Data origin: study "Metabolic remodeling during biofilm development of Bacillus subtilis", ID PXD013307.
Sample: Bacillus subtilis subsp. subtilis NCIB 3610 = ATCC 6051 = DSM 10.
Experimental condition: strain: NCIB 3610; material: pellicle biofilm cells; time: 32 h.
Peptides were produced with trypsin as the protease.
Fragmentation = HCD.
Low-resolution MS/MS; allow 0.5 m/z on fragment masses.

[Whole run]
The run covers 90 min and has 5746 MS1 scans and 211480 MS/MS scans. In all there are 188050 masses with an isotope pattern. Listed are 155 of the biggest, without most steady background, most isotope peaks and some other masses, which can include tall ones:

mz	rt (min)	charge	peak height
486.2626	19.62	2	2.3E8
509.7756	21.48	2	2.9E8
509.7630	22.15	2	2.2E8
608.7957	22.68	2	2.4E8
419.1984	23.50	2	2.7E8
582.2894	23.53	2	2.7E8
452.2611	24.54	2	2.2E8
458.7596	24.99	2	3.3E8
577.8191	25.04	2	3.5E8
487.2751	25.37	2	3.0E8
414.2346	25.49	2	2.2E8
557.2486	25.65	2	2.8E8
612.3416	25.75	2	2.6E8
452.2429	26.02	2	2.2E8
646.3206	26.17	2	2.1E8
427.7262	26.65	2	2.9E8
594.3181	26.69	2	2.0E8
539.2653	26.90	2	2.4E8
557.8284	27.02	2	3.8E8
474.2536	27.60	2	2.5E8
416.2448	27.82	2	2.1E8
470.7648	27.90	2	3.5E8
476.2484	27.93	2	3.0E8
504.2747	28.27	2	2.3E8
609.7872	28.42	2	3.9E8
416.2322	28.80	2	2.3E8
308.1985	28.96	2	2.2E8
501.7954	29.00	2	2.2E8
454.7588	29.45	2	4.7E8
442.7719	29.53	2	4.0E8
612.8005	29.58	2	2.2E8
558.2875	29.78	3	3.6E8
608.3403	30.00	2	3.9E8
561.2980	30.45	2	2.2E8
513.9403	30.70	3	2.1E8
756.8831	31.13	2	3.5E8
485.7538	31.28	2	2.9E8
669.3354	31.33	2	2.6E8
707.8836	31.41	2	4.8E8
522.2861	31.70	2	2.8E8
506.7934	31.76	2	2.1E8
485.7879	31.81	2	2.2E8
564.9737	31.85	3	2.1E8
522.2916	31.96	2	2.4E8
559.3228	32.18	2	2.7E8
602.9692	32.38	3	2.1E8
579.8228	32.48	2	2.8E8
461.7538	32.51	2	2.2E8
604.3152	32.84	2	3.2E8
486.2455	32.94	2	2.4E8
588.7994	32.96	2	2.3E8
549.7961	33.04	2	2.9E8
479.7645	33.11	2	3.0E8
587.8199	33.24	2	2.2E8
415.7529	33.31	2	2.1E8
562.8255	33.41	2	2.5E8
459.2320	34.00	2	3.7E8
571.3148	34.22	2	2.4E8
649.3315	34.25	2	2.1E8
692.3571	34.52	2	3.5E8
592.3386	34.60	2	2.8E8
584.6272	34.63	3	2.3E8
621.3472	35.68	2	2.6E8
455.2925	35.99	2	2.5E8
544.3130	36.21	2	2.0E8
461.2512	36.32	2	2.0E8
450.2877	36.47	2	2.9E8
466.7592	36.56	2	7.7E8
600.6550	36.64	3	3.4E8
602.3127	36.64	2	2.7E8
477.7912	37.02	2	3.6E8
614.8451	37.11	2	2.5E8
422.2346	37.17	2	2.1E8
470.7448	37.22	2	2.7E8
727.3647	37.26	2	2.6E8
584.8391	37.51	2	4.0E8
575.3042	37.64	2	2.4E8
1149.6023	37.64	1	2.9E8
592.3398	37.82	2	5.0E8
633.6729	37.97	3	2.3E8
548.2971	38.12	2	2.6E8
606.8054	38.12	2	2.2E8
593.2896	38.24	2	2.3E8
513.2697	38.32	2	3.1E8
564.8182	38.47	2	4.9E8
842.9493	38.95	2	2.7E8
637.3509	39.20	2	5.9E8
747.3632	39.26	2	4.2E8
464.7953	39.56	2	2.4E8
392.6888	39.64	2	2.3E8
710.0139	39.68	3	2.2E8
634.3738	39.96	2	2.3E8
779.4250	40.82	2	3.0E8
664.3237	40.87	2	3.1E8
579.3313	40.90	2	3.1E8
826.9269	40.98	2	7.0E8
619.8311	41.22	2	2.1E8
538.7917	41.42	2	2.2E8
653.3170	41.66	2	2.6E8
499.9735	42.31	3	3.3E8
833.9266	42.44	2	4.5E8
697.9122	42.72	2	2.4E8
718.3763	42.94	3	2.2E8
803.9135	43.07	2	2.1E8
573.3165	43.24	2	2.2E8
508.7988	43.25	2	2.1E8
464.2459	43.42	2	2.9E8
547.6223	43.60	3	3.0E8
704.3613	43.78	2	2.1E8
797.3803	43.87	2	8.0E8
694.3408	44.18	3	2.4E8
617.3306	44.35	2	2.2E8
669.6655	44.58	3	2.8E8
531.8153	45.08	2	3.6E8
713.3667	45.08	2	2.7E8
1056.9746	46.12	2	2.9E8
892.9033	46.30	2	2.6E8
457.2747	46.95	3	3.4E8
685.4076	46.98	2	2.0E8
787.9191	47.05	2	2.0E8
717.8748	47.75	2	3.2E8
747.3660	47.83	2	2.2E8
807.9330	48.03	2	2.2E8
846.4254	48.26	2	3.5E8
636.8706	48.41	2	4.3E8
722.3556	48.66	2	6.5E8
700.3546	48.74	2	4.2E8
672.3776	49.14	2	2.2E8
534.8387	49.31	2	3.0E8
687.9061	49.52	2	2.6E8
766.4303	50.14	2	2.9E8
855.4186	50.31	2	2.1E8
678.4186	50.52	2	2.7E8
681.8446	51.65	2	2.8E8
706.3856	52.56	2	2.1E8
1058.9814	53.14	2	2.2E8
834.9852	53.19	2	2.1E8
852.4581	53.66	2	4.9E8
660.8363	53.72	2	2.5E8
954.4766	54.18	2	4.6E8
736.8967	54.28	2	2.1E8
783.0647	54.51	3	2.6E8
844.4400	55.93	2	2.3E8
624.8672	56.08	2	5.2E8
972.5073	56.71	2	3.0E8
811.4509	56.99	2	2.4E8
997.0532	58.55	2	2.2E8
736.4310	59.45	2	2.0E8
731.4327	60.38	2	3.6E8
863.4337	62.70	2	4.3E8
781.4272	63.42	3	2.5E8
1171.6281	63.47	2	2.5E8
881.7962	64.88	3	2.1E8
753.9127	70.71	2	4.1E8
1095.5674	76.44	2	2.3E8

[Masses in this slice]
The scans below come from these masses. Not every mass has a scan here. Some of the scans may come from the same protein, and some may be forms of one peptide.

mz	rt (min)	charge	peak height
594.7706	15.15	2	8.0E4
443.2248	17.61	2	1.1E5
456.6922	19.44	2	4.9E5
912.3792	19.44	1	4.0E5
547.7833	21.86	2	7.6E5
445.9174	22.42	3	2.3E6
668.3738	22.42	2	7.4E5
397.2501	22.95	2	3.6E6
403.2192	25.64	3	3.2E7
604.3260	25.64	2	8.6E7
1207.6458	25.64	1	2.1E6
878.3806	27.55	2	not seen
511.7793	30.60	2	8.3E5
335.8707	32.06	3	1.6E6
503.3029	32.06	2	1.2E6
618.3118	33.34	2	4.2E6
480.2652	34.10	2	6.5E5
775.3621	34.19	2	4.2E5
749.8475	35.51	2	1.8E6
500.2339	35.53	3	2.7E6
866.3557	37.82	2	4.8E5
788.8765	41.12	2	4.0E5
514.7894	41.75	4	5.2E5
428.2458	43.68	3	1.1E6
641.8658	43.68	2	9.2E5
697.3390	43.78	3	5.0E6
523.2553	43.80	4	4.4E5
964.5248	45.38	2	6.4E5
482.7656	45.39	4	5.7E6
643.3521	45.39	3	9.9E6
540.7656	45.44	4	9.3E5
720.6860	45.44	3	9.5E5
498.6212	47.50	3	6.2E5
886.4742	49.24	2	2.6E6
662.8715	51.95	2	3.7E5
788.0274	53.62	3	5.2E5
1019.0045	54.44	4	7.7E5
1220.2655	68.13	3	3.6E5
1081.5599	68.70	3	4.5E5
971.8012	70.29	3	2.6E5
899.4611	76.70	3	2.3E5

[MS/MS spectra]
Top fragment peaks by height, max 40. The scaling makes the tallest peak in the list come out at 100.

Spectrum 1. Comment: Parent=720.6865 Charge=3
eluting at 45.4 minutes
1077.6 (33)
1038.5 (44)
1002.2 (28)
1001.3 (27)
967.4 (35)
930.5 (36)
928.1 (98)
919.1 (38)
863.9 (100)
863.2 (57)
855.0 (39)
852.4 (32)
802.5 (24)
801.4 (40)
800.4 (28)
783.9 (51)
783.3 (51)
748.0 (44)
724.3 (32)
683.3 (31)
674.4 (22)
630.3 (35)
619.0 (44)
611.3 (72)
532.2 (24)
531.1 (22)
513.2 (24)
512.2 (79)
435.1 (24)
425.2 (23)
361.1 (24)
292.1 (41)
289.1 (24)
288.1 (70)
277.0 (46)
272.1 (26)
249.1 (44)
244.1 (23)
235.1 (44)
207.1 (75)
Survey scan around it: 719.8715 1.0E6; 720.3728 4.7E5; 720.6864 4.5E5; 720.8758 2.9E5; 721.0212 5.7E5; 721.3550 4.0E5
Possible sequences:
1. ASFEC[+57.0215]AEEK[+70.0419]ADQLVSHLR - strong, 90%
From: Putative phosphoesterase YjcG (yjcG, O31629)
Assigned peaks: 288.1 (y2); 425.2 (y3); 512.2 (y4); 611.3 (y5); 724.3 (y6); 852.4 (y7); 967.4 (y8); 1038.5 (y9); 619.0 (y10²⁺); 683.3 (y11²⁺); 748.0 (y12²⁺); 783.3 (y13²⁺); 863.9 (y14²⁺); 928.1 (y15²⁺); 1001.3 (y16²⁺); 435.1 (b4); 674.4 (y11-H2O²⁺); 513.2 (y4 M+1)

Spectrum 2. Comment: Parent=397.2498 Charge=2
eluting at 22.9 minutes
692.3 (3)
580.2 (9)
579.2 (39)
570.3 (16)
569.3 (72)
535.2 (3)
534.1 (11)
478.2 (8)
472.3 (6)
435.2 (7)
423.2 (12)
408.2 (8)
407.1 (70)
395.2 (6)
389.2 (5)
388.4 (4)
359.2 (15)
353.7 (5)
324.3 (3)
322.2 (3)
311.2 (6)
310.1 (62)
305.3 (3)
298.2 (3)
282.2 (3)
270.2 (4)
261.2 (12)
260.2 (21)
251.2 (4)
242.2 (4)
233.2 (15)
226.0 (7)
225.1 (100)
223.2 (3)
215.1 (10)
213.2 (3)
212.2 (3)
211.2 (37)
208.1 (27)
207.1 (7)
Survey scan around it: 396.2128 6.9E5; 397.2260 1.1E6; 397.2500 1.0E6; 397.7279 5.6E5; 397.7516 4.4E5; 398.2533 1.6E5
Possible sequences:
1. SHPLVLK - very strong, 99%
From: Putative phosphoesterase YjcG (yjcG, O31629)
Assigned peaks: 260.2 (y2); 359.2 (y3); 472.3 (y4); 569.3 (y5); 353.7 (y6²⁺); 225.1 (b2); 322.2 (b3); 435.2 (b4); 534.1 (b5); 242.2 (y2-H2O); 207.1 (b2-H2O); 535.2 (b5 M+1); 570.3 (y5 M+1)

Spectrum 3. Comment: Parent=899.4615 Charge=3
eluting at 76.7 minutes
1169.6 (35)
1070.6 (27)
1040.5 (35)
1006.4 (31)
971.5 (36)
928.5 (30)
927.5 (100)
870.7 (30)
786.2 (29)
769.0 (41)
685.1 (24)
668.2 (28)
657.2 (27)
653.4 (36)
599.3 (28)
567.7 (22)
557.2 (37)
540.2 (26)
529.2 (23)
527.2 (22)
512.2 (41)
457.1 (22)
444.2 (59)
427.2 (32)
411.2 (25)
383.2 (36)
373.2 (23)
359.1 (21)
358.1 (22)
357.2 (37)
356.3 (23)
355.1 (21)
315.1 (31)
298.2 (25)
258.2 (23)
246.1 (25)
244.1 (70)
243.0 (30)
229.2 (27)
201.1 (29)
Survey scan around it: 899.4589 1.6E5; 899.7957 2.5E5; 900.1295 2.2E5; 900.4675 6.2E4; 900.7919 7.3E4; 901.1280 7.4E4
Possible sequences:
1. AENELQSILDEVSVEIGTAVSEHVK - very strong, 99%
From: Regulatory protein YlbF (ylbF, O34412)
Assigned peaks: 246.1 (y2); 383.2 (y3); 512.2 (y4); 599.3 (y5); 927.5 (y9); 1040.5 (y10); 1169.6 (y11); 1006.4 (y19²⁺); 1070.6 (y20²⁺); 201.1 (b2); 315.1 (b3); 444.2 (b4); 557.2 (b5); 229.2 (y2-NH3); 540.2 (b5-NH3); 668.2 (b6-NH3); 928.5 (y9 M+1)

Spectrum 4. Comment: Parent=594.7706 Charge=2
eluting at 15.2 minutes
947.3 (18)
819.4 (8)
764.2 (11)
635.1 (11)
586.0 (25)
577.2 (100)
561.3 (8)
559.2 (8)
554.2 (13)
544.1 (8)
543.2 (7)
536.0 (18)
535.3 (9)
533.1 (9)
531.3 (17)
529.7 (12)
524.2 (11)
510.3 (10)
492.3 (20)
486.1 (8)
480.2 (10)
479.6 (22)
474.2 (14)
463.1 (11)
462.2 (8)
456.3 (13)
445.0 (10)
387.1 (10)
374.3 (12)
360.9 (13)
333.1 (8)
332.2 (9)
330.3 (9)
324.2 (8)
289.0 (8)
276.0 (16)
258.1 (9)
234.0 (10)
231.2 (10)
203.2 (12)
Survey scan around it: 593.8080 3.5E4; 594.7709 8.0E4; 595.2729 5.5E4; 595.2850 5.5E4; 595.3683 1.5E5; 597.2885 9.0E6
Possible sequences:
1. TEGHESLC[+57.0215]QK - strong, 90%
From: DNA helicase IV (helD, O32215)
Assigned peaks: 635.1 (y5); 764.2 (y6); 544.1 (y9²⁺); 231.2 (b2); 554.2 (b5); 258.1 (y2-NH3); 531.3 (y4-NH3); 203.2 (a2); 586.0 (p-H2O²⁺)

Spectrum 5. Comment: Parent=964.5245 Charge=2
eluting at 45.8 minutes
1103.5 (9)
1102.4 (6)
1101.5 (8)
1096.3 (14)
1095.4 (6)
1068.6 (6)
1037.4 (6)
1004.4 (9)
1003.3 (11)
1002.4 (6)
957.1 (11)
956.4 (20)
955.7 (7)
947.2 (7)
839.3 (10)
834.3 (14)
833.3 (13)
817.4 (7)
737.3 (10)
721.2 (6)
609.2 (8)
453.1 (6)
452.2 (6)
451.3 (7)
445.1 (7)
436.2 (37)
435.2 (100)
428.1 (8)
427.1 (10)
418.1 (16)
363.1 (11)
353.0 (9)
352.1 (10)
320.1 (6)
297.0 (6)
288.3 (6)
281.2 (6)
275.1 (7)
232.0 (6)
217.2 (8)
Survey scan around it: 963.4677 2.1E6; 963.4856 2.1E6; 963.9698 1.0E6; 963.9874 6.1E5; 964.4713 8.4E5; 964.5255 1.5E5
Possible sequences:
1. RYDPSYSLIPPHLTLR - strong, 90%
From: Putative phosphoesterase YjcG (yjcG, O31629)
Assigned peaks: 288.3 (y2); 833.3 (y7); 320.1 (b2); 435.2 (b3); 1095.4 (b9); 418.1 (b3-NH3); 955.7 (p-H2O²⁺); 956.4 (p-NH3²⁺); 436.2 (b3 M+1)

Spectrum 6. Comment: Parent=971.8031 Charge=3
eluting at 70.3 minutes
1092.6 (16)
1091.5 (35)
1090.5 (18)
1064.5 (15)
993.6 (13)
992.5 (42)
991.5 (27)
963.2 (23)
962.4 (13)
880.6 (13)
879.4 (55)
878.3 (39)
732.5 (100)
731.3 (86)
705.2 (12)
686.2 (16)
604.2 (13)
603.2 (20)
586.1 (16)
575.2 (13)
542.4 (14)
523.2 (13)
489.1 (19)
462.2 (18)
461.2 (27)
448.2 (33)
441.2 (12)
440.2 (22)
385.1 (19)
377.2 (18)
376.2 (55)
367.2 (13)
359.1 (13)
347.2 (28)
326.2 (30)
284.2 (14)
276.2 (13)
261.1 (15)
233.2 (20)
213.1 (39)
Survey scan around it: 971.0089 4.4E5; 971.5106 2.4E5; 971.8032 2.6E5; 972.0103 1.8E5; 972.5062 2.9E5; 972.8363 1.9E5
Possible sequences: none found

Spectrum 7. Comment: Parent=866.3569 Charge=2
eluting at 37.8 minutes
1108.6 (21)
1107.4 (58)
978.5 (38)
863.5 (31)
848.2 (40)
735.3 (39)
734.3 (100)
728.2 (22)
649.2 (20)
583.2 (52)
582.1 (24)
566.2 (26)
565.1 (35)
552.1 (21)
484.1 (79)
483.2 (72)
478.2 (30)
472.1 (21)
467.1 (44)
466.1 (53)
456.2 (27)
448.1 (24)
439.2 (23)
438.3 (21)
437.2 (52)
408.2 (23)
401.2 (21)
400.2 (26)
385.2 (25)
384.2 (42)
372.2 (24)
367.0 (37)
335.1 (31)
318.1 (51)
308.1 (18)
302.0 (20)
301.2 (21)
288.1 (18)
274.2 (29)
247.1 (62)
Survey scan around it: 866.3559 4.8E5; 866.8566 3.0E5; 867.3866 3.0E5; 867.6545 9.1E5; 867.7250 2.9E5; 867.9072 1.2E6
Possible sequences:
1. MDAC[+57.0215]FEDEPAEYVR - very strong, 99%
From: DNA helicase IV (helD, O32215)
Assigned peaks: 274.2 (y2); 437.2 (y3); 734.3 (y6); 863.5 (y7); 978.5 (y8); 1107.4 (y9); 247.1 (b2); 318.1 (b3); 478.2 (b4); 438.3 (y3 M+1); 735.3 (y6 M+1); 1108.6 (y9 M+1)

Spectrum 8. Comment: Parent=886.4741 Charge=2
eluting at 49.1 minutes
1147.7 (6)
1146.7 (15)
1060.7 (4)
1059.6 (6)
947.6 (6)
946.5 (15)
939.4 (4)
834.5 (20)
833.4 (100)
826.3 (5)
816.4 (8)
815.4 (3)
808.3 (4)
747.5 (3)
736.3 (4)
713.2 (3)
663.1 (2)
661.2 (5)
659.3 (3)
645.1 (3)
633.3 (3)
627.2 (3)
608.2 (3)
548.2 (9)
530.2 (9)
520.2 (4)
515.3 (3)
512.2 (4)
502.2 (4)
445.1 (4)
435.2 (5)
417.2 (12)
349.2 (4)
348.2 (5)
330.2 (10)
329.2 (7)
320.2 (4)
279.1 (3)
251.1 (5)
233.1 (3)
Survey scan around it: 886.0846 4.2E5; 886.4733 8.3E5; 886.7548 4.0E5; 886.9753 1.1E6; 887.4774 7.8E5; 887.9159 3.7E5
Relative to scan 5, the neutral mass is about 156.10 Da lighter. Shared peaks include scan 5's y7. Shifted by that mass: scan 5's b3 to 279.1 (b2 here), b9 to 939.4 (b8 here).
Possible sequences:
1. YDPSYSLIPPHLTLR - very strong, 99%
From: Putative phosphoesterase YjcG (yjcG, O31629)
Assigned peaks: 502.2 (y4); 736.3 (y6); 833.4 (y7); 417.2 (y7²⁺); 946.5 (y8); 1059.6 (y9); 530.2 (y9²⁺); 1146.7 (y10); 747.5 (y13²⁺); 279.1 (b2); 713.2 (b6); 826.3 (b7); 939.4 (b8); 815.4 (y7-H2O); 816.4 (y7-NH3); 445.1 (b4-H2O); 608.2 (b5-H2O); 808.3 (b7-H2O); 251.1 (a2); 348.2 (a3); 435.2 (a4); 834.5 (y7 M+1); 947.6 (y8 M+1); 1060.7 (y9 M+1); 1147.7 (y10 M+1)

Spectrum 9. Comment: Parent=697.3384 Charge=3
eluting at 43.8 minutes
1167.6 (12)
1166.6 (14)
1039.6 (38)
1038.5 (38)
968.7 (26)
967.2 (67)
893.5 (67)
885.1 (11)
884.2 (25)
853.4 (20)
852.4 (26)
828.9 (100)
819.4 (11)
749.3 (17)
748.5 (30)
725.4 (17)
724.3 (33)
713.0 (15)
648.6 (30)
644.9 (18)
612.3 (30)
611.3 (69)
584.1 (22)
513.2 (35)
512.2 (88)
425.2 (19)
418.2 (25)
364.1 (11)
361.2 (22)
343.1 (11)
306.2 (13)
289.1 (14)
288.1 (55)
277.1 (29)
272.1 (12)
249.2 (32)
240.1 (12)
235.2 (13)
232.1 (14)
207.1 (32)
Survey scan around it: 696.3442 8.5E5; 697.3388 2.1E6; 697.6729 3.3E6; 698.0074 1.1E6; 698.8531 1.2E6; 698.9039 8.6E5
Compared with scan 1, this peptide measures about 70.04 Da lighter. Recurring here: that scan's y2, y3, y4, y5, y6, y7 and y9. Moved by the same mass, divided by the ion's charge: scan 1's y10²⁺ to 584.1, y11²⁺ to 648.6, y12²⁺ to 713.0, y13²⁺ to 748.5, y14²⁺ to 828.9.
Possible sequences:
1. ASFEC[+57.0215]AEEKADQLVSHLR - very strong, 99%
From: Putative phosphoesterase YjcG (yjcG, O31629)
Assigned peaks: 288.1 (y2); 425.2 (y3); 512.2 (y4); 611.3 (y5); 724.3 (y6); 852.4 (y7); 1038.5 (y9); 1166.6 (y10); 584.1 (y10²⁺); 648.6 (y11²⁺); 713.0 (y12²⁺); 748.5 (y13²⁺); 828.9 (y14²⁺); 644.9 (y16³⁺); 819.4 (y14-H2O²⁺); 306.2 (y5²⁺ or b3); 513.2 (y4 M+1); 612.3 (y5 M+1); 725.4 (y6 M+1); 1167.6 (y10 M+1)

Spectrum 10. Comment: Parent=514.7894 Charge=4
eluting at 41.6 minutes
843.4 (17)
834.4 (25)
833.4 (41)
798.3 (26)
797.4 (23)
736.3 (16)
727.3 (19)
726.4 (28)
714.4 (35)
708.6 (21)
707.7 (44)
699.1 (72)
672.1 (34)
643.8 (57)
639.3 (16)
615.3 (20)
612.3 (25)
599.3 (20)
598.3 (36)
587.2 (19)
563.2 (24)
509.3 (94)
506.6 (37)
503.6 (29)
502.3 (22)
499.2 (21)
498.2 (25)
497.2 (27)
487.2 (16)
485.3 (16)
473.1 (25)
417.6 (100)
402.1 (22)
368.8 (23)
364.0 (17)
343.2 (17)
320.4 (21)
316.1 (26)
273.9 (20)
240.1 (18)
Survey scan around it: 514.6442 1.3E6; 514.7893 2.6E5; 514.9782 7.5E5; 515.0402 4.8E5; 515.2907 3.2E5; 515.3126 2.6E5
Against scan 8, the neutral mass is about 284.19 Da heavier. Shared peaks include scan 8's y4, y6 and y7. Moved by the same mass: that scan's b2 to 563.2 (b4 here).
Possible sequences:
1. KRYDPSYSLIPPHLTLR - very strong, 99%
From: Putative phosphoesterase YjcG (yjcG, O31629)
Assigned peaks: 502.3 (y4); 639.3 (y5); 320.4 (y5²⁺); 736.3 (y6); 368.8 (y6²⁺); 833.4 (y7); 699.1 (y12²⁺); 563.2 (b4); 612.3 (b10²⁺); 485.3 (y4-NH3)

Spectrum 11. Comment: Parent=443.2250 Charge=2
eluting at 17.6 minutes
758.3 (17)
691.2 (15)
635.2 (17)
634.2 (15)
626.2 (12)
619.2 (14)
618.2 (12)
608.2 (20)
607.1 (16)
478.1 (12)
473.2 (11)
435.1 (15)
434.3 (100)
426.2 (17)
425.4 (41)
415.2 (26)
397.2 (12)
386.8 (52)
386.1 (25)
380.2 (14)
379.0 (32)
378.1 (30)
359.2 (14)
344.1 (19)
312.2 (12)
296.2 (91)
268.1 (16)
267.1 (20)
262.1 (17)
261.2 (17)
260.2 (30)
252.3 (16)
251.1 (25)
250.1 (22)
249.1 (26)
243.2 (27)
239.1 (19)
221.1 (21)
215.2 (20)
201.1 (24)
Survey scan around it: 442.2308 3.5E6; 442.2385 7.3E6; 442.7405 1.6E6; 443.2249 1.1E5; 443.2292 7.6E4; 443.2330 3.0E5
Possible sequences: none found

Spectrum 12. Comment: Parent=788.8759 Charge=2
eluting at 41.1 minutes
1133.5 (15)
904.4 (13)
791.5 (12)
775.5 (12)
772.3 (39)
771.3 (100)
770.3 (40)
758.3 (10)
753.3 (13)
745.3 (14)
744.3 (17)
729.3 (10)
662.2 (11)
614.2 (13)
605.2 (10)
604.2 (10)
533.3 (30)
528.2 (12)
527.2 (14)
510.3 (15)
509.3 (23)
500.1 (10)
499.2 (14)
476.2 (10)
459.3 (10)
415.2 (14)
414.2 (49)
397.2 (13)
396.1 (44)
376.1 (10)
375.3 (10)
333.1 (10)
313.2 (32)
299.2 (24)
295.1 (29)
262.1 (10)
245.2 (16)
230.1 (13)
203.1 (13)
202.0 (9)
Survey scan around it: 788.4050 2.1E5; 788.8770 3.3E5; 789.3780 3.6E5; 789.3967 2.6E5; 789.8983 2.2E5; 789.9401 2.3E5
Possible sequences:
1. AMLQDGADIEPFNR - very strong, 99%
From: DNA helicase IV (helD, O32215)
Assigned peaks: 533.3 (y4); 662.2 (y5); 775.5 (y6); 1133.5 (y10); 203.1 (b2)

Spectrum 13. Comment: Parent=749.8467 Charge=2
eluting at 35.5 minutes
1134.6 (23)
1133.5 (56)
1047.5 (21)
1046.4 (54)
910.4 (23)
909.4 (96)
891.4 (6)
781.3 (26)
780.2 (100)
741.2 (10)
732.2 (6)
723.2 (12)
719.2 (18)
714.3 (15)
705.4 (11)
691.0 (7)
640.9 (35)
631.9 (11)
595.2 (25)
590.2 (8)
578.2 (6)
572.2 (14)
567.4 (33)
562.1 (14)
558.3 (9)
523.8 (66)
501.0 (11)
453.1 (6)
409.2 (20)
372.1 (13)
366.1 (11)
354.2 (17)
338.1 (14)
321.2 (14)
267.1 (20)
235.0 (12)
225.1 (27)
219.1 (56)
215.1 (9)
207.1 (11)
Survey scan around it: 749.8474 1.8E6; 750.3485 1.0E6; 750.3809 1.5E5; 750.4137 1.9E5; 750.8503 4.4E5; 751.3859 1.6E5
Possible sequences:
1. AFFSHEGQWAYR - very strong, 99%
From: D-alanine--D-alanyl carrier protein ligase (dltA, P39581)
Assigned peaks: 409.2 (y3); 595.2 (y4); 723.2 (y5); 780.2 (y6); 909.4 (y7); 1046.4 (y8); 523.8 (y8²⁺); 1133.5 (y9); 567.4 (y9²⁺); 640.9 (y10²⁺); 714.3 (y11²⁺); 219.1 (b2); 366.1 (b3); 453.1 (b4); 590.2 (b5); 719.2 (b6); 578.2 (y4-NH3); 891.4 (y7-H2O); 558.3 (y9-H2O²⁺); 631.9 (y10-H2O²⁺); 572.2 (b5-H2O); 338.1 (y2 or a3); 705.4 (y5-H2O or y11-H2O²⁺); 781.3 (y6 M+1); 910.4 (y7 M+1); 1047.5 (y8 M+1); 1134.6 (y9 M+1)

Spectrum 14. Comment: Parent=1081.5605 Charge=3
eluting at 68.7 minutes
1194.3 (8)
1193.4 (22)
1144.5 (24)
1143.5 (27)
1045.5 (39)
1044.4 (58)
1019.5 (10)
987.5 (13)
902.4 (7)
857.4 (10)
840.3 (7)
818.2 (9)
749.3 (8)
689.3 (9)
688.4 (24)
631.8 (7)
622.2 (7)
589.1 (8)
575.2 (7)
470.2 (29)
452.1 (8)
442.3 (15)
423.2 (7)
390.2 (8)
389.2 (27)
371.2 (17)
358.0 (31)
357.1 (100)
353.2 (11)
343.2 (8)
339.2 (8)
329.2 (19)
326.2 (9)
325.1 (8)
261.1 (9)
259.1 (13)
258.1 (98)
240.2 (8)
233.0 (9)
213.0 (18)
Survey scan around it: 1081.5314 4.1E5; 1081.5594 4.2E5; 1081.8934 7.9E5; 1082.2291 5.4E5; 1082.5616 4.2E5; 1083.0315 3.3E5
Possible sequences:
1. SAVVIPYQPNGTVEYLIAAIVPEEHEFEK - strong, 90%
From: D-alanine--D-alanyl carrier protein ligase (dltA, P39581)
Assigned peaks: 423.2 (y3); 689.3 (y5); 818.2 (y6); 1044.4 (y8); 1143.5 (y9); 1193.4 (y21²⁺); 258.1 (b3); 357.1 (b4); 470.2 (b5); 240.2 (b3-H2O); 339.2 (b4-H2O); 452.1 (b5-H2O); 840.3 (b8-H2O); 857.4 (b16-H2O²⁺); 329.2 (a4); 442.3 (a5); 358.0 (b4 M+1); 1045.5 (y8 M+1)

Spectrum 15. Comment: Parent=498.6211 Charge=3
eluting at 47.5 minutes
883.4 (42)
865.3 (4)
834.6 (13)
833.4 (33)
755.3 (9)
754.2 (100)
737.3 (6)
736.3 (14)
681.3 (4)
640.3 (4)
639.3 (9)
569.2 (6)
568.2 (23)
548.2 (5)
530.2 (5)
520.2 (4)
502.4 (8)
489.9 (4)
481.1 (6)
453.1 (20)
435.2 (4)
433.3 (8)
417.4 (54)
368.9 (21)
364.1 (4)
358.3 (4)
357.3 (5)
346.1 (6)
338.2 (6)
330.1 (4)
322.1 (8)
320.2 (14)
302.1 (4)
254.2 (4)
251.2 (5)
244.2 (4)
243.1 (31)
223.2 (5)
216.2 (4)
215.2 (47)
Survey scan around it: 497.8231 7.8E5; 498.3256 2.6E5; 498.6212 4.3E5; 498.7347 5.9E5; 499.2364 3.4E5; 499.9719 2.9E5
Against scan 8, the neutral mass is about 278.09 Da lighter. The peaks in common include that scan's y4, y6, y7 and y7²⁺. Moved by the same mass: that scan's b6 to 435.2 (b4 here), b7 to 548.2 (b5 here).
Possible sequences:
1. PSYSLIPPHLTLR - very strong, 99%
From: Putative phosphoesterase YjcG (yjcG, O31629)
Assigned peaks: 502.4 (y4); 639.3 (y5); 736.3 (y6); 368.9 (y6²⁺); 833.4 (y7); 417.4 (y7²⁺); 435.2 (b4); 548.2 (b5); 330.1 (b3-H2O); 322.1 (b6-H2O²⁺); 520.2 (a5); 320.2 (y5²⁺ or a3); 640.3 (y5 M+1); 737.3 (y6 M+1); 834.6 (y7 M+1)

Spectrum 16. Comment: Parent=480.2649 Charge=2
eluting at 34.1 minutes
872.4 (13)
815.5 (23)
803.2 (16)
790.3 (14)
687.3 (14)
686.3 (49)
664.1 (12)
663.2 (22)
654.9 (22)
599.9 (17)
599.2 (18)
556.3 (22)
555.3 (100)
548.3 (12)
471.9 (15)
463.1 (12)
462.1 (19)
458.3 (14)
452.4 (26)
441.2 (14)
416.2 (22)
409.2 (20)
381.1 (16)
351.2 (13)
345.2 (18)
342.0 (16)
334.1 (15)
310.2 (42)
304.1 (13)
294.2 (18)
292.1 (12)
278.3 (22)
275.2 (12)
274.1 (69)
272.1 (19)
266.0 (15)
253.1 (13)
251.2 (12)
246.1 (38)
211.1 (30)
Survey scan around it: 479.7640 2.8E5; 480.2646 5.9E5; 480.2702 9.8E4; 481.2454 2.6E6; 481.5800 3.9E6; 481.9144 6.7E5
Possible sequences:
1. SGEMPLVVK - very strong, 99%
From: DNA helicase IV (helD, O32215)
Assigned peaks: 246.1 (y2); 345.2 (y3); 458.3 (y4); 555.3 (y5); 278.3 (y5²⁺); 686.3 (y6); 815.5 (y7); 872.4 (y8); 274.1 (b3); 441.2 (y4-NH3); 556.3 (y5 M+1); 687.3 (y6 M+1)

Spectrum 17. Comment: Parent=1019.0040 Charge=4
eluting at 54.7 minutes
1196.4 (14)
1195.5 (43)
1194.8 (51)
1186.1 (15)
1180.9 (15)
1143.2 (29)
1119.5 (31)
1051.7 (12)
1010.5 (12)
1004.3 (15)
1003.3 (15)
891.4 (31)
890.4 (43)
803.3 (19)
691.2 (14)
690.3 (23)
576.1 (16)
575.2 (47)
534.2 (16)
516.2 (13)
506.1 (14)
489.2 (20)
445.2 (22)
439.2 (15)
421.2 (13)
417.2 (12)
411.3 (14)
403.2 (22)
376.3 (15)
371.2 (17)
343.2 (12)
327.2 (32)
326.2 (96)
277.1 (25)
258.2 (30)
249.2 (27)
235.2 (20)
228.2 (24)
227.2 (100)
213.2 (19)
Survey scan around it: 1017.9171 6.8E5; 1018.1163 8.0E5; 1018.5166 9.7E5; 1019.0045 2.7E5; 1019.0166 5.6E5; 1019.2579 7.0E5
Possible sequences:
1. LYTGVLAGEQEYNFVPHVTVGQNLSDDEHSDVLGQLK as its M+1 isotope - very weak, 30%
2. LYTGVLAGEQEYN[+0.9840]FVPHVTVGQNLSDDEHSDVLGQLK - very weak, 10%
3. LYTGVLAGEQEYNFVPHVTVGQN[+0.9840]LSDDEHSDVLGQLK - very weak, 5%
4. other - weak, 55%
From: Putative phosphoesterase YjcG (yjcG, O31629), if the peptide is right
Assigned peaks, taking the likeliest candidate: 445.2 (y4); 1194.8 (y22²⁺); 277.1 (b2); 534.2 (b5); 371.2 (y3-NH3); 417.2 (b4-H2O); 516.2 (b5-H2O); 249.2 (a2)

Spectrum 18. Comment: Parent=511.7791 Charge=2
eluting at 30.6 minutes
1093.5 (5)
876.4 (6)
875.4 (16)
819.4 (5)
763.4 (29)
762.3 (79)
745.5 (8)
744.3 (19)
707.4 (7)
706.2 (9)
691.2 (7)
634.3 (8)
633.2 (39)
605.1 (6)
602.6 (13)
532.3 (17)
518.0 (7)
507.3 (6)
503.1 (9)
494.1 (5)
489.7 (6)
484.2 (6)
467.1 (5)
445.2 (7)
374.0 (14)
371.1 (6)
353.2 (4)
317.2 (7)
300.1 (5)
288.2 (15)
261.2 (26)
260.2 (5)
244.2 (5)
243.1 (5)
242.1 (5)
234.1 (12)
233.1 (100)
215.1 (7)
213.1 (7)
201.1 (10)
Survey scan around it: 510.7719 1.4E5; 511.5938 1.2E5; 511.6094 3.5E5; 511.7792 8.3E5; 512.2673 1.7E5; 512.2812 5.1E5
Possible sequences:
1. FLETSAGGLK - very strong, 99%
From: DNA helicase IV (helD, O32215)
Assigned peaks: 260.2 (y2); 317.2 (y3); 374.0 (y4); 445.2 (y5); 532.3 (y6); 633.2 (y7); 762.3 (y8); 875.4 (y9); 261.2 (b2); 706.2 (b7); 876.4 (b9); 242.1 (y2-H2O); 300.1 (y3-NH3); 744.3 (y8-H2O); 233.1 (a2); 503.1 (p-H2O²⁺); 634.3 (y7 M+1); 745.5 (y8-H2O M+1); 763.4 (y8 M+1)

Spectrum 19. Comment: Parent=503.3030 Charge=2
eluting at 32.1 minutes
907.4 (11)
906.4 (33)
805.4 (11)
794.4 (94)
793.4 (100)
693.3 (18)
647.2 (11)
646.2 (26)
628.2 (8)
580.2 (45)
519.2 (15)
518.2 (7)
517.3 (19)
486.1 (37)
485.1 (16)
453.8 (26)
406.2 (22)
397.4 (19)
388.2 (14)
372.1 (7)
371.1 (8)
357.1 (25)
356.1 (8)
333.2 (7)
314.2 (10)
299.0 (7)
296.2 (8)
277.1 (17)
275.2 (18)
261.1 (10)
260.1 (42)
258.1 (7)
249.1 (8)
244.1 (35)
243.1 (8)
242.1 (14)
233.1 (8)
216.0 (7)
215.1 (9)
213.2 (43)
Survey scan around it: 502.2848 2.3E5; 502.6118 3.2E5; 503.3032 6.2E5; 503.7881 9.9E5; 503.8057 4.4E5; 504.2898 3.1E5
Possible sequences:
1. VLFEELKK - very strong, 99%
From: D-alanine--D-alanyl carrier protein ligase (dltA, P39581)
Assigned peaks: 275.2 (y2); 388.2 (y3); 517.3 (y4); 646.2 (y5); 793.4 (y6); 397.4 (y6²⁺); 906.4 (y7); 453.8 (y7²⁺); 213.2 (b2); 258.1 (y2-NH3); 371.1 (y3-NH3); 628.2 (y5-H2O); 518.2 (y4 M+1); 647.2 (y5 M+1); 907.4 (y7 M+1)

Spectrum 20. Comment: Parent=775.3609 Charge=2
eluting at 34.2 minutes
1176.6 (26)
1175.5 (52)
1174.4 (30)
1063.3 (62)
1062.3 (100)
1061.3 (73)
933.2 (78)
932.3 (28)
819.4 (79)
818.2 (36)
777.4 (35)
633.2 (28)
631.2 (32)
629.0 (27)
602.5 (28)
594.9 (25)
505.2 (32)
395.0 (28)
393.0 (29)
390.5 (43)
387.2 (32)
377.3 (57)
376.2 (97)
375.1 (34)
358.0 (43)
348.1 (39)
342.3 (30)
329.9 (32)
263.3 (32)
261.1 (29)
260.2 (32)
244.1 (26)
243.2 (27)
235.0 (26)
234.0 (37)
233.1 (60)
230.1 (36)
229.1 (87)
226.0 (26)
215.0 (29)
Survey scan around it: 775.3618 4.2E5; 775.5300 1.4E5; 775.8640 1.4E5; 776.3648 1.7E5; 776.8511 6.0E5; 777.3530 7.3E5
Possible sequences:
1. IDFIENGEEQAER - very strong, 98%
From: DNA helicase IV (helD, O32215)
Assigned peaks: 375.1 (y3); 818.2 (y7); 932.3 (y8); 1061.3 (y9); 1174.4 (y10); 229.1 (b2); 376.2 (b3); 1175.5 (b10); 348.1 (a3); 1176.6 (b10 M+1)

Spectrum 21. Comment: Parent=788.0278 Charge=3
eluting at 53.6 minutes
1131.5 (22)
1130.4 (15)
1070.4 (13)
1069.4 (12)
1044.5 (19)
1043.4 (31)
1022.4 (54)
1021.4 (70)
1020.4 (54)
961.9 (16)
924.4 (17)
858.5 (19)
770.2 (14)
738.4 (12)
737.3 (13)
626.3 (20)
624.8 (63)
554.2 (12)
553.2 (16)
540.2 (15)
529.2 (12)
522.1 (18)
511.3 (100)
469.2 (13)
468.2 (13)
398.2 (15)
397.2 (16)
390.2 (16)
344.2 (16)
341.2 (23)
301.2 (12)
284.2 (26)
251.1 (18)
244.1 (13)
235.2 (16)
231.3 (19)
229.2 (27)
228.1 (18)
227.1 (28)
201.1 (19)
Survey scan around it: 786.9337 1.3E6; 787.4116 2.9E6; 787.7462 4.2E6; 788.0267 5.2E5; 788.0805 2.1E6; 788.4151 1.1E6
Possible sequences:
1. HLFIDEAQDYSPFQMAYMR - very strong, 99%
From: DNA helicase IV (helD, O32215)
Assigned peaks: 235.2 (y3²⁺); 540.2 (y4); 1043.4 (y8); 1130.4 (y9); 251.1 (b2); 511.3 (b4); 626.3 (b5); 1069.4 (b9); 737.3 (b6-H2O); 522.1 (y4-H2O or y8²⁺); 1020.4 (b17-H2O²⁺ or b17-NH3²⁺); 1044.5 (y8 M+1)

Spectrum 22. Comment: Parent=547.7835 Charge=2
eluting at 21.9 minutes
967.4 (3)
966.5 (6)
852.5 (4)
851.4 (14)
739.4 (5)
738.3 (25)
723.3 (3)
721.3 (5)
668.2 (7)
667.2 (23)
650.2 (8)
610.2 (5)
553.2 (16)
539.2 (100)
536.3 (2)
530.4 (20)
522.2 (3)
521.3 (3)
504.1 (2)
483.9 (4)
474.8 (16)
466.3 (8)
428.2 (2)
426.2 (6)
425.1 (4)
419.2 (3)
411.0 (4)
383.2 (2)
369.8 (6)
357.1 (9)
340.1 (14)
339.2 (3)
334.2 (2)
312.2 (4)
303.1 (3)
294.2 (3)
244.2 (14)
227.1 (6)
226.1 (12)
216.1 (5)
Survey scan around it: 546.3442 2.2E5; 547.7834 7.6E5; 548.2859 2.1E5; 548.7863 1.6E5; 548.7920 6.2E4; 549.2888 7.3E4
Possible sequences:
1. QDLANSYRK - very strong, 99%
From: Putative phosphoesterase YjcG (yjcG, O31629)
Assigned peaks: 303.1 (y2); 466.3 (y3); 553.2 (y4); 667.2 (y5); 334.2 (y5²⁺); 738.3 (y6); 369.8 (y6²⁺); 851.4 (y7); 426.2 (y7²⁺); 966.5 (y8); 483.9 (y8²⁺); 244.2 (b2); 357.1 (b3); 428.2 (b4); 536.3 (y4-NH3); 650.2 (y5-NH3); 721.3 (y6-NH3); 226.1 (b2-H2O); 339.2 (b3-H2O); 340.1 (b3-NH3); 411.0 (b4-NH3); 216.1 (a2); 474.8 (b8²⁺ or y8-H2O²⁺); 539.2 (p-H2O²⁺); 668.2 (y5 M+1); 739.4 (y6 M+1); 852.5 (y7 M+1); 967.4 (y8 M+1)

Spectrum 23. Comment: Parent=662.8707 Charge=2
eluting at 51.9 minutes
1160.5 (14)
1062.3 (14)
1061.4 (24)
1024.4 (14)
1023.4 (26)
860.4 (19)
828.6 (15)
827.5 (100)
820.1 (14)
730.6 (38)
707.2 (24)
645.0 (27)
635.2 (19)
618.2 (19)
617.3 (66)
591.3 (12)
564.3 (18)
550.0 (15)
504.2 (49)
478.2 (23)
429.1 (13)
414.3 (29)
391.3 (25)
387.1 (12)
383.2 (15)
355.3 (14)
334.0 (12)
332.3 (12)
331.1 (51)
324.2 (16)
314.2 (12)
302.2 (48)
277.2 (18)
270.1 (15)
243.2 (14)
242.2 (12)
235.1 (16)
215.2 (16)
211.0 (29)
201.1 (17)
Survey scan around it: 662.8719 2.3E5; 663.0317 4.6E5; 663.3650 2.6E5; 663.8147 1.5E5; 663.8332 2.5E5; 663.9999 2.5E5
Possible sequences:
1. [+42.0106]-MKYGIVLFPSK - very strong, 98%
From: Putative phosphoesterase YjcG (yjcG, O31629)
Assigned peaks: 331.1 (y3); 478.2 (y4); 591.3 (y5); 860.4 (y8); 1023.4 (y9); 302.2 (b2); 635.2 (b5); 314.2 (y3-NH3); 504.2 (b4-H2O); 617.3 (b5-H2O); 1160.5 (b10-H2O); 1024.4 (y9 M+1)

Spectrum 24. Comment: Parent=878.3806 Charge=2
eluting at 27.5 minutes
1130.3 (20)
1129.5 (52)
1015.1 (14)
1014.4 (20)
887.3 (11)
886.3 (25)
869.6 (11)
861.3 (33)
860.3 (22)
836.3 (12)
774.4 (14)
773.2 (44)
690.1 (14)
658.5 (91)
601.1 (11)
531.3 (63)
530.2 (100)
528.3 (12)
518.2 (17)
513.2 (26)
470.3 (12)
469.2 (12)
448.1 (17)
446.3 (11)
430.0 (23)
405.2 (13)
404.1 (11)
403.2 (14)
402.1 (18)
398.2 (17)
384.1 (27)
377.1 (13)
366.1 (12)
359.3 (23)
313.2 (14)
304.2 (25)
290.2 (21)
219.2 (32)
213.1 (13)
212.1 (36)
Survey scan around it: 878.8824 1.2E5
Possible sequences: unidentified

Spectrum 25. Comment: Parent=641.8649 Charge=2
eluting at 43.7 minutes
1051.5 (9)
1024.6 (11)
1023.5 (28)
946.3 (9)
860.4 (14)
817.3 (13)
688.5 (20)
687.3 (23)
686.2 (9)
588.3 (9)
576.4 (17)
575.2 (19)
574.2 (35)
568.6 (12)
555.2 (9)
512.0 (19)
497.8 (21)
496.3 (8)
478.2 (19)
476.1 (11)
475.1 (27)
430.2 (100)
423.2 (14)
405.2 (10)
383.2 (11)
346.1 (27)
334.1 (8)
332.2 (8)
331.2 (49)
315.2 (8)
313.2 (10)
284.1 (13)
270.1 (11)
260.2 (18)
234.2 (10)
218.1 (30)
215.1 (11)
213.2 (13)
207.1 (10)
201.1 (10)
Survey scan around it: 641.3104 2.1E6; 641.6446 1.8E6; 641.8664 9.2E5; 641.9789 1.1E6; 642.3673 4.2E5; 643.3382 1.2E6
Compared with scan 23, the neutral mass is about 42.01 Da lighter. The peaks in common include that scan's y3, y4, y8 and y9. Shifted by that mass: scan 23's b2 to 260.2.
Possible sequences:
1. MKYGIVLFPSK - very strong, 99%
From: Putative phosphoesterase YjcG (yjcG, O31629)
Assigned peaks: 234.2 (y2); 331.2 (y3); 478.2 (y4); 860.4 (y8); 1023.5 (y9); 260.2 (b2); 423.2 (b3); 313.2 (y3-H2O); 405.2 (b3-H2O); 1024.6 (y9 M+1)

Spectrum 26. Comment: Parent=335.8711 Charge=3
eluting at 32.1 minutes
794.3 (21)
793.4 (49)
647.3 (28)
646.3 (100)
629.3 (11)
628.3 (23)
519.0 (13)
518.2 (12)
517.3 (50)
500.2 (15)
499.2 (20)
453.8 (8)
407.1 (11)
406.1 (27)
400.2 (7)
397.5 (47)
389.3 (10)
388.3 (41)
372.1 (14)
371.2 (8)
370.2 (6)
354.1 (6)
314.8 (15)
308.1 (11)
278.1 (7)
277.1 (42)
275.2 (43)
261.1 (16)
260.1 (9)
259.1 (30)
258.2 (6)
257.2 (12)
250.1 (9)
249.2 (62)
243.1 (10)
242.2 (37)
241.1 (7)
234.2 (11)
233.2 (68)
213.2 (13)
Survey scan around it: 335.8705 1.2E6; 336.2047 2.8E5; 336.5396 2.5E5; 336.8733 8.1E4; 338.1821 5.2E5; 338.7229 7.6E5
The same neutral mass as scan 19, in a different charge state and at about the same time. Recurring here: that scan's b2, y2, y3, y4, y5, y6, y6²⁺ and y7²⁺.
Possible sequences:
1. VLFEELKK - very strong, 99%
From: D-alanine--D-alanyl carrier protein ligase (dltA, P39581)
Assigned peaks: 275.2 (y2); 388.3 (y3); 517.3 (y4); 259.1 (y4²⁺); 646.3 (y5); 793.4 (y6); 397.5 (y6²⁺); 453.8 (y7²⁺); 213.2 (b2); 257.2 (y2-H2O); 370.2 (y3-H2O); 371.2 (y3-NH3); 628.3 (y5-H2O); 314.8 (y5-H2O²⁺); 389.3 (y3 M+1); 518.2 (y4 M+1); 629.3 (y5-H2O M+1); 647.3 (y5 M+1); 794.3 (y6 M+1)

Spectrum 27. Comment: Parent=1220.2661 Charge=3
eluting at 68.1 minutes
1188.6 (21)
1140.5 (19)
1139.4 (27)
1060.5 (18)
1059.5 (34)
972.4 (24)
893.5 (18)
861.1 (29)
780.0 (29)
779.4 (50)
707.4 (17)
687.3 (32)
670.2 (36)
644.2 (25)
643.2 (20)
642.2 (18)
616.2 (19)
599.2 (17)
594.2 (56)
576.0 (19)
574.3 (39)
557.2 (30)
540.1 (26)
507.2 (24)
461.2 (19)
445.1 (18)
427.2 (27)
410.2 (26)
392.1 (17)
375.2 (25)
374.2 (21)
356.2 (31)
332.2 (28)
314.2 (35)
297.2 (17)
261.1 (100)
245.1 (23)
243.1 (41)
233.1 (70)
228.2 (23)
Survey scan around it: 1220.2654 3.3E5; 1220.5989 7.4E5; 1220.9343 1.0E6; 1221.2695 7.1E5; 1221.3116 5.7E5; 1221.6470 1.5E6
Possible sequences:
1. IFLNQAPFSFDLSVMDLYPC[+57.0215]LQSGGTLHC[+57.0215]VTK - strong, 90%
From: D-alanine--D-alanyl carrier protein ligase (dltA, P39581)
Assigned peaks: 507.2 (y4); 644.2 (y5); 972.4 (y9); 1059.5 (y10); 594.2 (y11²⁺); 779.4 (y14²⁺); 861.1 (y15²⁺); 261.1 (b2); 374.2 (b3); 616.2 (b5); 687.3 (b6); 243.1 (b2-H2O); 356.2 (b3-H2O); 599.2 (b5-NH3); 233.1 (a2); 1060.5 (y10 M+1)

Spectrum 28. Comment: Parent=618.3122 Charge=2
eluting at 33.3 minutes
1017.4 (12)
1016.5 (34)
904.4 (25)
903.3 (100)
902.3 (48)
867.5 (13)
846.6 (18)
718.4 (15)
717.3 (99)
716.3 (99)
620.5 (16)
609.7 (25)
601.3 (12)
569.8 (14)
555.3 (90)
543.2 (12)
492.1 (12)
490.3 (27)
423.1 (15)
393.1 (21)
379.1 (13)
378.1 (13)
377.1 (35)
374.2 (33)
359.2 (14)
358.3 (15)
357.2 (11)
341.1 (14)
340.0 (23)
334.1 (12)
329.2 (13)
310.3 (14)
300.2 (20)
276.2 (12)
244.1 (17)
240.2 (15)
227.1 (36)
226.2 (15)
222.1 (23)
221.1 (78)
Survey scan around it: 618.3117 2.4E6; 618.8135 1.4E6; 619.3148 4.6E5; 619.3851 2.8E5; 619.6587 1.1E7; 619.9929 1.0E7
Possible sequences:
1. GYLGEPELTEK - very strong, 99%
From: D-alanine--D-alanyl carrier protein ligase (dltA, P39581)
Assigned peaks: 276.2 (y2); 377.1 (y3); 490.3 (y4); 310.3 (y5²⁺); 716.3 (y6); 423.1 (y7²⁺); 902.3 (y8); 221.1 (b2); 334.1 (b3); 378.1 (y3 M+1)

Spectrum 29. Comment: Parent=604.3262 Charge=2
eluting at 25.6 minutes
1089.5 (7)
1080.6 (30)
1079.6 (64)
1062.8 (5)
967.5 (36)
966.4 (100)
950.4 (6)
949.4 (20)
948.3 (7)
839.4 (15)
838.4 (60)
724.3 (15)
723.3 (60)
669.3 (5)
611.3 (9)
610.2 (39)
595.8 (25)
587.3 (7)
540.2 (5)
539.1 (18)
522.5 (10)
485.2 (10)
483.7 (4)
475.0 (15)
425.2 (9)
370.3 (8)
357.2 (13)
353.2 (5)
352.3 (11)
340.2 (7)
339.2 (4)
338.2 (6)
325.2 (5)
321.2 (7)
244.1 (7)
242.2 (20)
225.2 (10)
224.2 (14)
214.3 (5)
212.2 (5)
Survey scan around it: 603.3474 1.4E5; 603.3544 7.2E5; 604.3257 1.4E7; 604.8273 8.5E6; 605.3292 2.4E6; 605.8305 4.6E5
Possible sequences:
1. KLQDLANSYR - very strong, 99%
From: Putative phosphoesterase YjcG (yjcG, O31629)
Assigned peaks: 338.2 (y2); 425.2 (y3); 539.1 (y4); 610.2 (y5); 723.3 (y6); 838.4 (y7); 966.4 (y8); 483.7 (y8²⁺); 1079.6 (y9); 242.2 (b2); 370.3 (b3); 485.2 (b4); 669.3 (b6); 321.2 (y2-NH3); 948.3 (y8-H2O); 949.4 (y8-NH3); 475.0 (y8-H2O²⁺); 224.2 (b2-H2O); 352.3 (b3-H2O); 214.3 (a2); 611.3 (y5 M+1); 724.3 (y6 M+1); 839.4 (y7 M+1); 950.4 (y8-NH3 M+1); 967.5 (y8 M+1); 1080.6 (y9 M+1)

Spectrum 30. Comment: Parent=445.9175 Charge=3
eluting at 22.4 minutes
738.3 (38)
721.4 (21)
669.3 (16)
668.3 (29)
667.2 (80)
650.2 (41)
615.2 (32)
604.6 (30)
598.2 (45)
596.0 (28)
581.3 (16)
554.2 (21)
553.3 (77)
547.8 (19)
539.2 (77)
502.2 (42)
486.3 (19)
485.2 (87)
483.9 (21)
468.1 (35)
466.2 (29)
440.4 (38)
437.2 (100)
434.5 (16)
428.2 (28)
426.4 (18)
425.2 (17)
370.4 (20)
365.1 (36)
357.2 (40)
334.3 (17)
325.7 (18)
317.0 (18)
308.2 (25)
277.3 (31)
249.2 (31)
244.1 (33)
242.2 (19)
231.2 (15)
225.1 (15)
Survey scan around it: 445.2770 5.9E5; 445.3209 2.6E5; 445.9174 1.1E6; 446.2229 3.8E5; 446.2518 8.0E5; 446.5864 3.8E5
Relative to scan 29, the neutral mass is about 128.09 Da heavier. Shared peaks include that scan's b2 and b4. Moved by the same mass, divided by the ion's charge: that scan's y2 to 466.2 (y3 here), y3 to 553.3 (y4 here), y4 to 667.2 (y5 here), y5 to 738.3 (y6 here), y8²⁺ to 547.8 (y9²⁺ here).
Possible sequences:
1. KLQDLANSYRK - very strong, 99%
From: Putative phosphoesterase YjcG (yjcG, O31629)
Assigned peaks: 466.2 (y3); 553.3 (y4); 277.3 (y4²⁺); 667.2 (y5); 334.3 (y5²⁺); 738.3 (y6); 426.4 (y7²⁺); 483.9 (y8²⁺); 547.8 (y9²⁺); 604.6 (y10²⁺); 242.2 (b2); 485.2 (b4); 598.2 (b5); 721.4 (y6-NH3); 225.1 (b2-NH3); 486.3 (b4 M+1); 554.2 (y4 M+1); 668.3 (y5 M+1)

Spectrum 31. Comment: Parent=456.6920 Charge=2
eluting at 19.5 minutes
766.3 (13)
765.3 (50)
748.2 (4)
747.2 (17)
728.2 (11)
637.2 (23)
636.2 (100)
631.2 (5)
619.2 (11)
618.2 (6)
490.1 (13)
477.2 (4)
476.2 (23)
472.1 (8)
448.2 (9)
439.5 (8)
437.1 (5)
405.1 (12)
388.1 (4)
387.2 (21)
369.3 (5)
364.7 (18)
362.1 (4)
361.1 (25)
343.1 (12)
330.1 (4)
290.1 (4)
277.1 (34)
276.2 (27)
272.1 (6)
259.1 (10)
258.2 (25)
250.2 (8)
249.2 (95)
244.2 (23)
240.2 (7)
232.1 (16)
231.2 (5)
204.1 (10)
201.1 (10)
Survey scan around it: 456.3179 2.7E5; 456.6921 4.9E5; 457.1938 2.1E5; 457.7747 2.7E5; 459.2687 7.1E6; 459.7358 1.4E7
Possible sequences:
1. FEC[+57.0215]AEEK - very strong, 99%
From: Putative phosphoesterase YjcG (yjcG, O31629)
Assigned peaks: 276.2 (y2); 405.1 (y3); 476.2 (y4); 636.2 (y5); 765.3 (y6); 277.1 (b2); 437.1 (b3); 387.2 (y3-H2O); 618.2 (y5-H2O); 747.2 (y6-H2O); 490.1 (b4-H2O); 249.2 (a2); 619.2 (b5-H2O or y5-NH3); 477.2 (y4 M+1); 766.3 (y6 M+1)

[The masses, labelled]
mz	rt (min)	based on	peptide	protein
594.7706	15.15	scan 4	TEGHESLC[+57.0215]QK	helD
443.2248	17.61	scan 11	unknown	-
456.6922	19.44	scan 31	FEC[+57.0215]AEEK	yjcG
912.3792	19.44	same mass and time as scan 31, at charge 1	FEC[+57.0215]AEEK	yjcG
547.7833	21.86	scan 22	QDLANSYRK	yjcG
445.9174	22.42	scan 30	KLQDLANSYRK	yjcG
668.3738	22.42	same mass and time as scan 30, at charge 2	KLQDLANSYRK	yjcG
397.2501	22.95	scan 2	SHPLVLK	yjcG
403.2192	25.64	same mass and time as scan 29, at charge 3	KLQDLANSYR	yjcG
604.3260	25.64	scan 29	KLQDLANSYR	yjcG
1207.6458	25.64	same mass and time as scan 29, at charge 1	KLQDLANSYR	yjcG
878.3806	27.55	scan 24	unknown	-
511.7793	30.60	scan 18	FLETSAGGLK	helD
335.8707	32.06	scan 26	VLFEELKK	dltA
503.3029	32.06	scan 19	VLFEELKK	dltA
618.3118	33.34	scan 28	GYLGEPELTEK	dltA
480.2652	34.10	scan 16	SGEMPLVVK	helD
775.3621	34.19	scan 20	IDFIENGEEQAER	helD
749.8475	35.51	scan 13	AFFSHEGQWAYR	dltA
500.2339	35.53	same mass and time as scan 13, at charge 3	AFFSHEGQWAYR	dltA
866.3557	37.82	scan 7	MDAC[+57.0215]FEDEPAEYVR	helD
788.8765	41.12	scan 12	AMLQDGADIEPFNR	helD
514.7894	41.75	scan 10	KRYDPSYSLIPPHLTLR	yjcG
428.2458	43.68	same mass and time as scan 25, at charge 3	MKYGIVLFPSK	yjcG
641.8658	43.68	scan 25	MKYGIVLFPSK	yjcG
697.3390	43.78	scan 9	ASFEC[+57.0215]AEEKADQLVSHLR	yjcG
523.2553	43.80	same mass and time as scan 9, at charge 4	ASFEC[+57.0215]AEEKADQLVSHLR	yjcG
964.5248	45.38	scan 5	RYDPSYSLIPPHLTLR	yjcG
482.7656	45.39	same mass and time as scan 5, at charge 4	RYDPSYSLIPPHLTLR	yjcG
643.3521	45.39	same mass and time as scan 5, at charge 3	RYDPSYSLIPPHLTLR	yjcG
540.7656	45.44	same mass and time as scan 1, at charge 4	ASFEC[+57.0215]AEEK[+70.0419]ADQLVSHLR	yjcG
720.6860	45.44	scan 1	ASFEC[+57.0215]AEEK[+70.0419]ADQLVSHLR	yjcG
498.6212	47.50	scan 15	PSYSLIPPHLTLR	yjcG
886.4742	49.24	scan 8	YDPSYSLIPPHLTLR	yjcG
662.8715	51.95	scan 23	[+42.0106]-MKYGIVLFPSK	yjcG
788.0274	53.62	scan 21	HLFIDEAQDYSPFQMAYMR	helD
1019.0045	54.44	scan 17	LYTGVLAGEQEYNFVPHVTVGQNLSDDEHSDVLGQLK as its M+1 isotope (only a guess)	yjcG, if the peptide is right
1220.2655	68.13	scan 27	IFLNQAPFSFDLSVMDLYPC[+57.0215]LQSGGTLHC[+57.0215]VTK	dltA
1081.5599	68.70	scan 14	SAVVIPYQPNGTVEYLIAAIVPEEHEFEK	dltA
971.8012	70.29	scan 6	unknown	-
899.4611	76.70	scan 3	AENELQSILDEVSVEIGTAVSEHVK	ylbF

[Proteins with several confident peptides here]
- Scans 1, 2, 5, 8, 9, 10, 15, 22, 23, 25, 29, 30 and 31: 11 peptides of Putative phosphoesterase YjcG (yjcG, O31629). These scans cover residues 1-56 and 62-68 of its 171 residues. Scan 17 may belong here too.
- Scans 4, 7, 12, 16, 18, 20 and 21: 7 peptides of DNA helicase IV (helD, O32215). These scans cover residues 28-37, 104-116, 542-560, 589-602 and 619-651 of its 774 residues.
- Scans 13, 14, 19, 26, 27 and 28: 5 peptides of D-alanine--D-alanyl carrier protein ligase (dltA, P39581). These scans cover residues 186-217, 225-232, 357-379 and 425-453 of its 503 residues.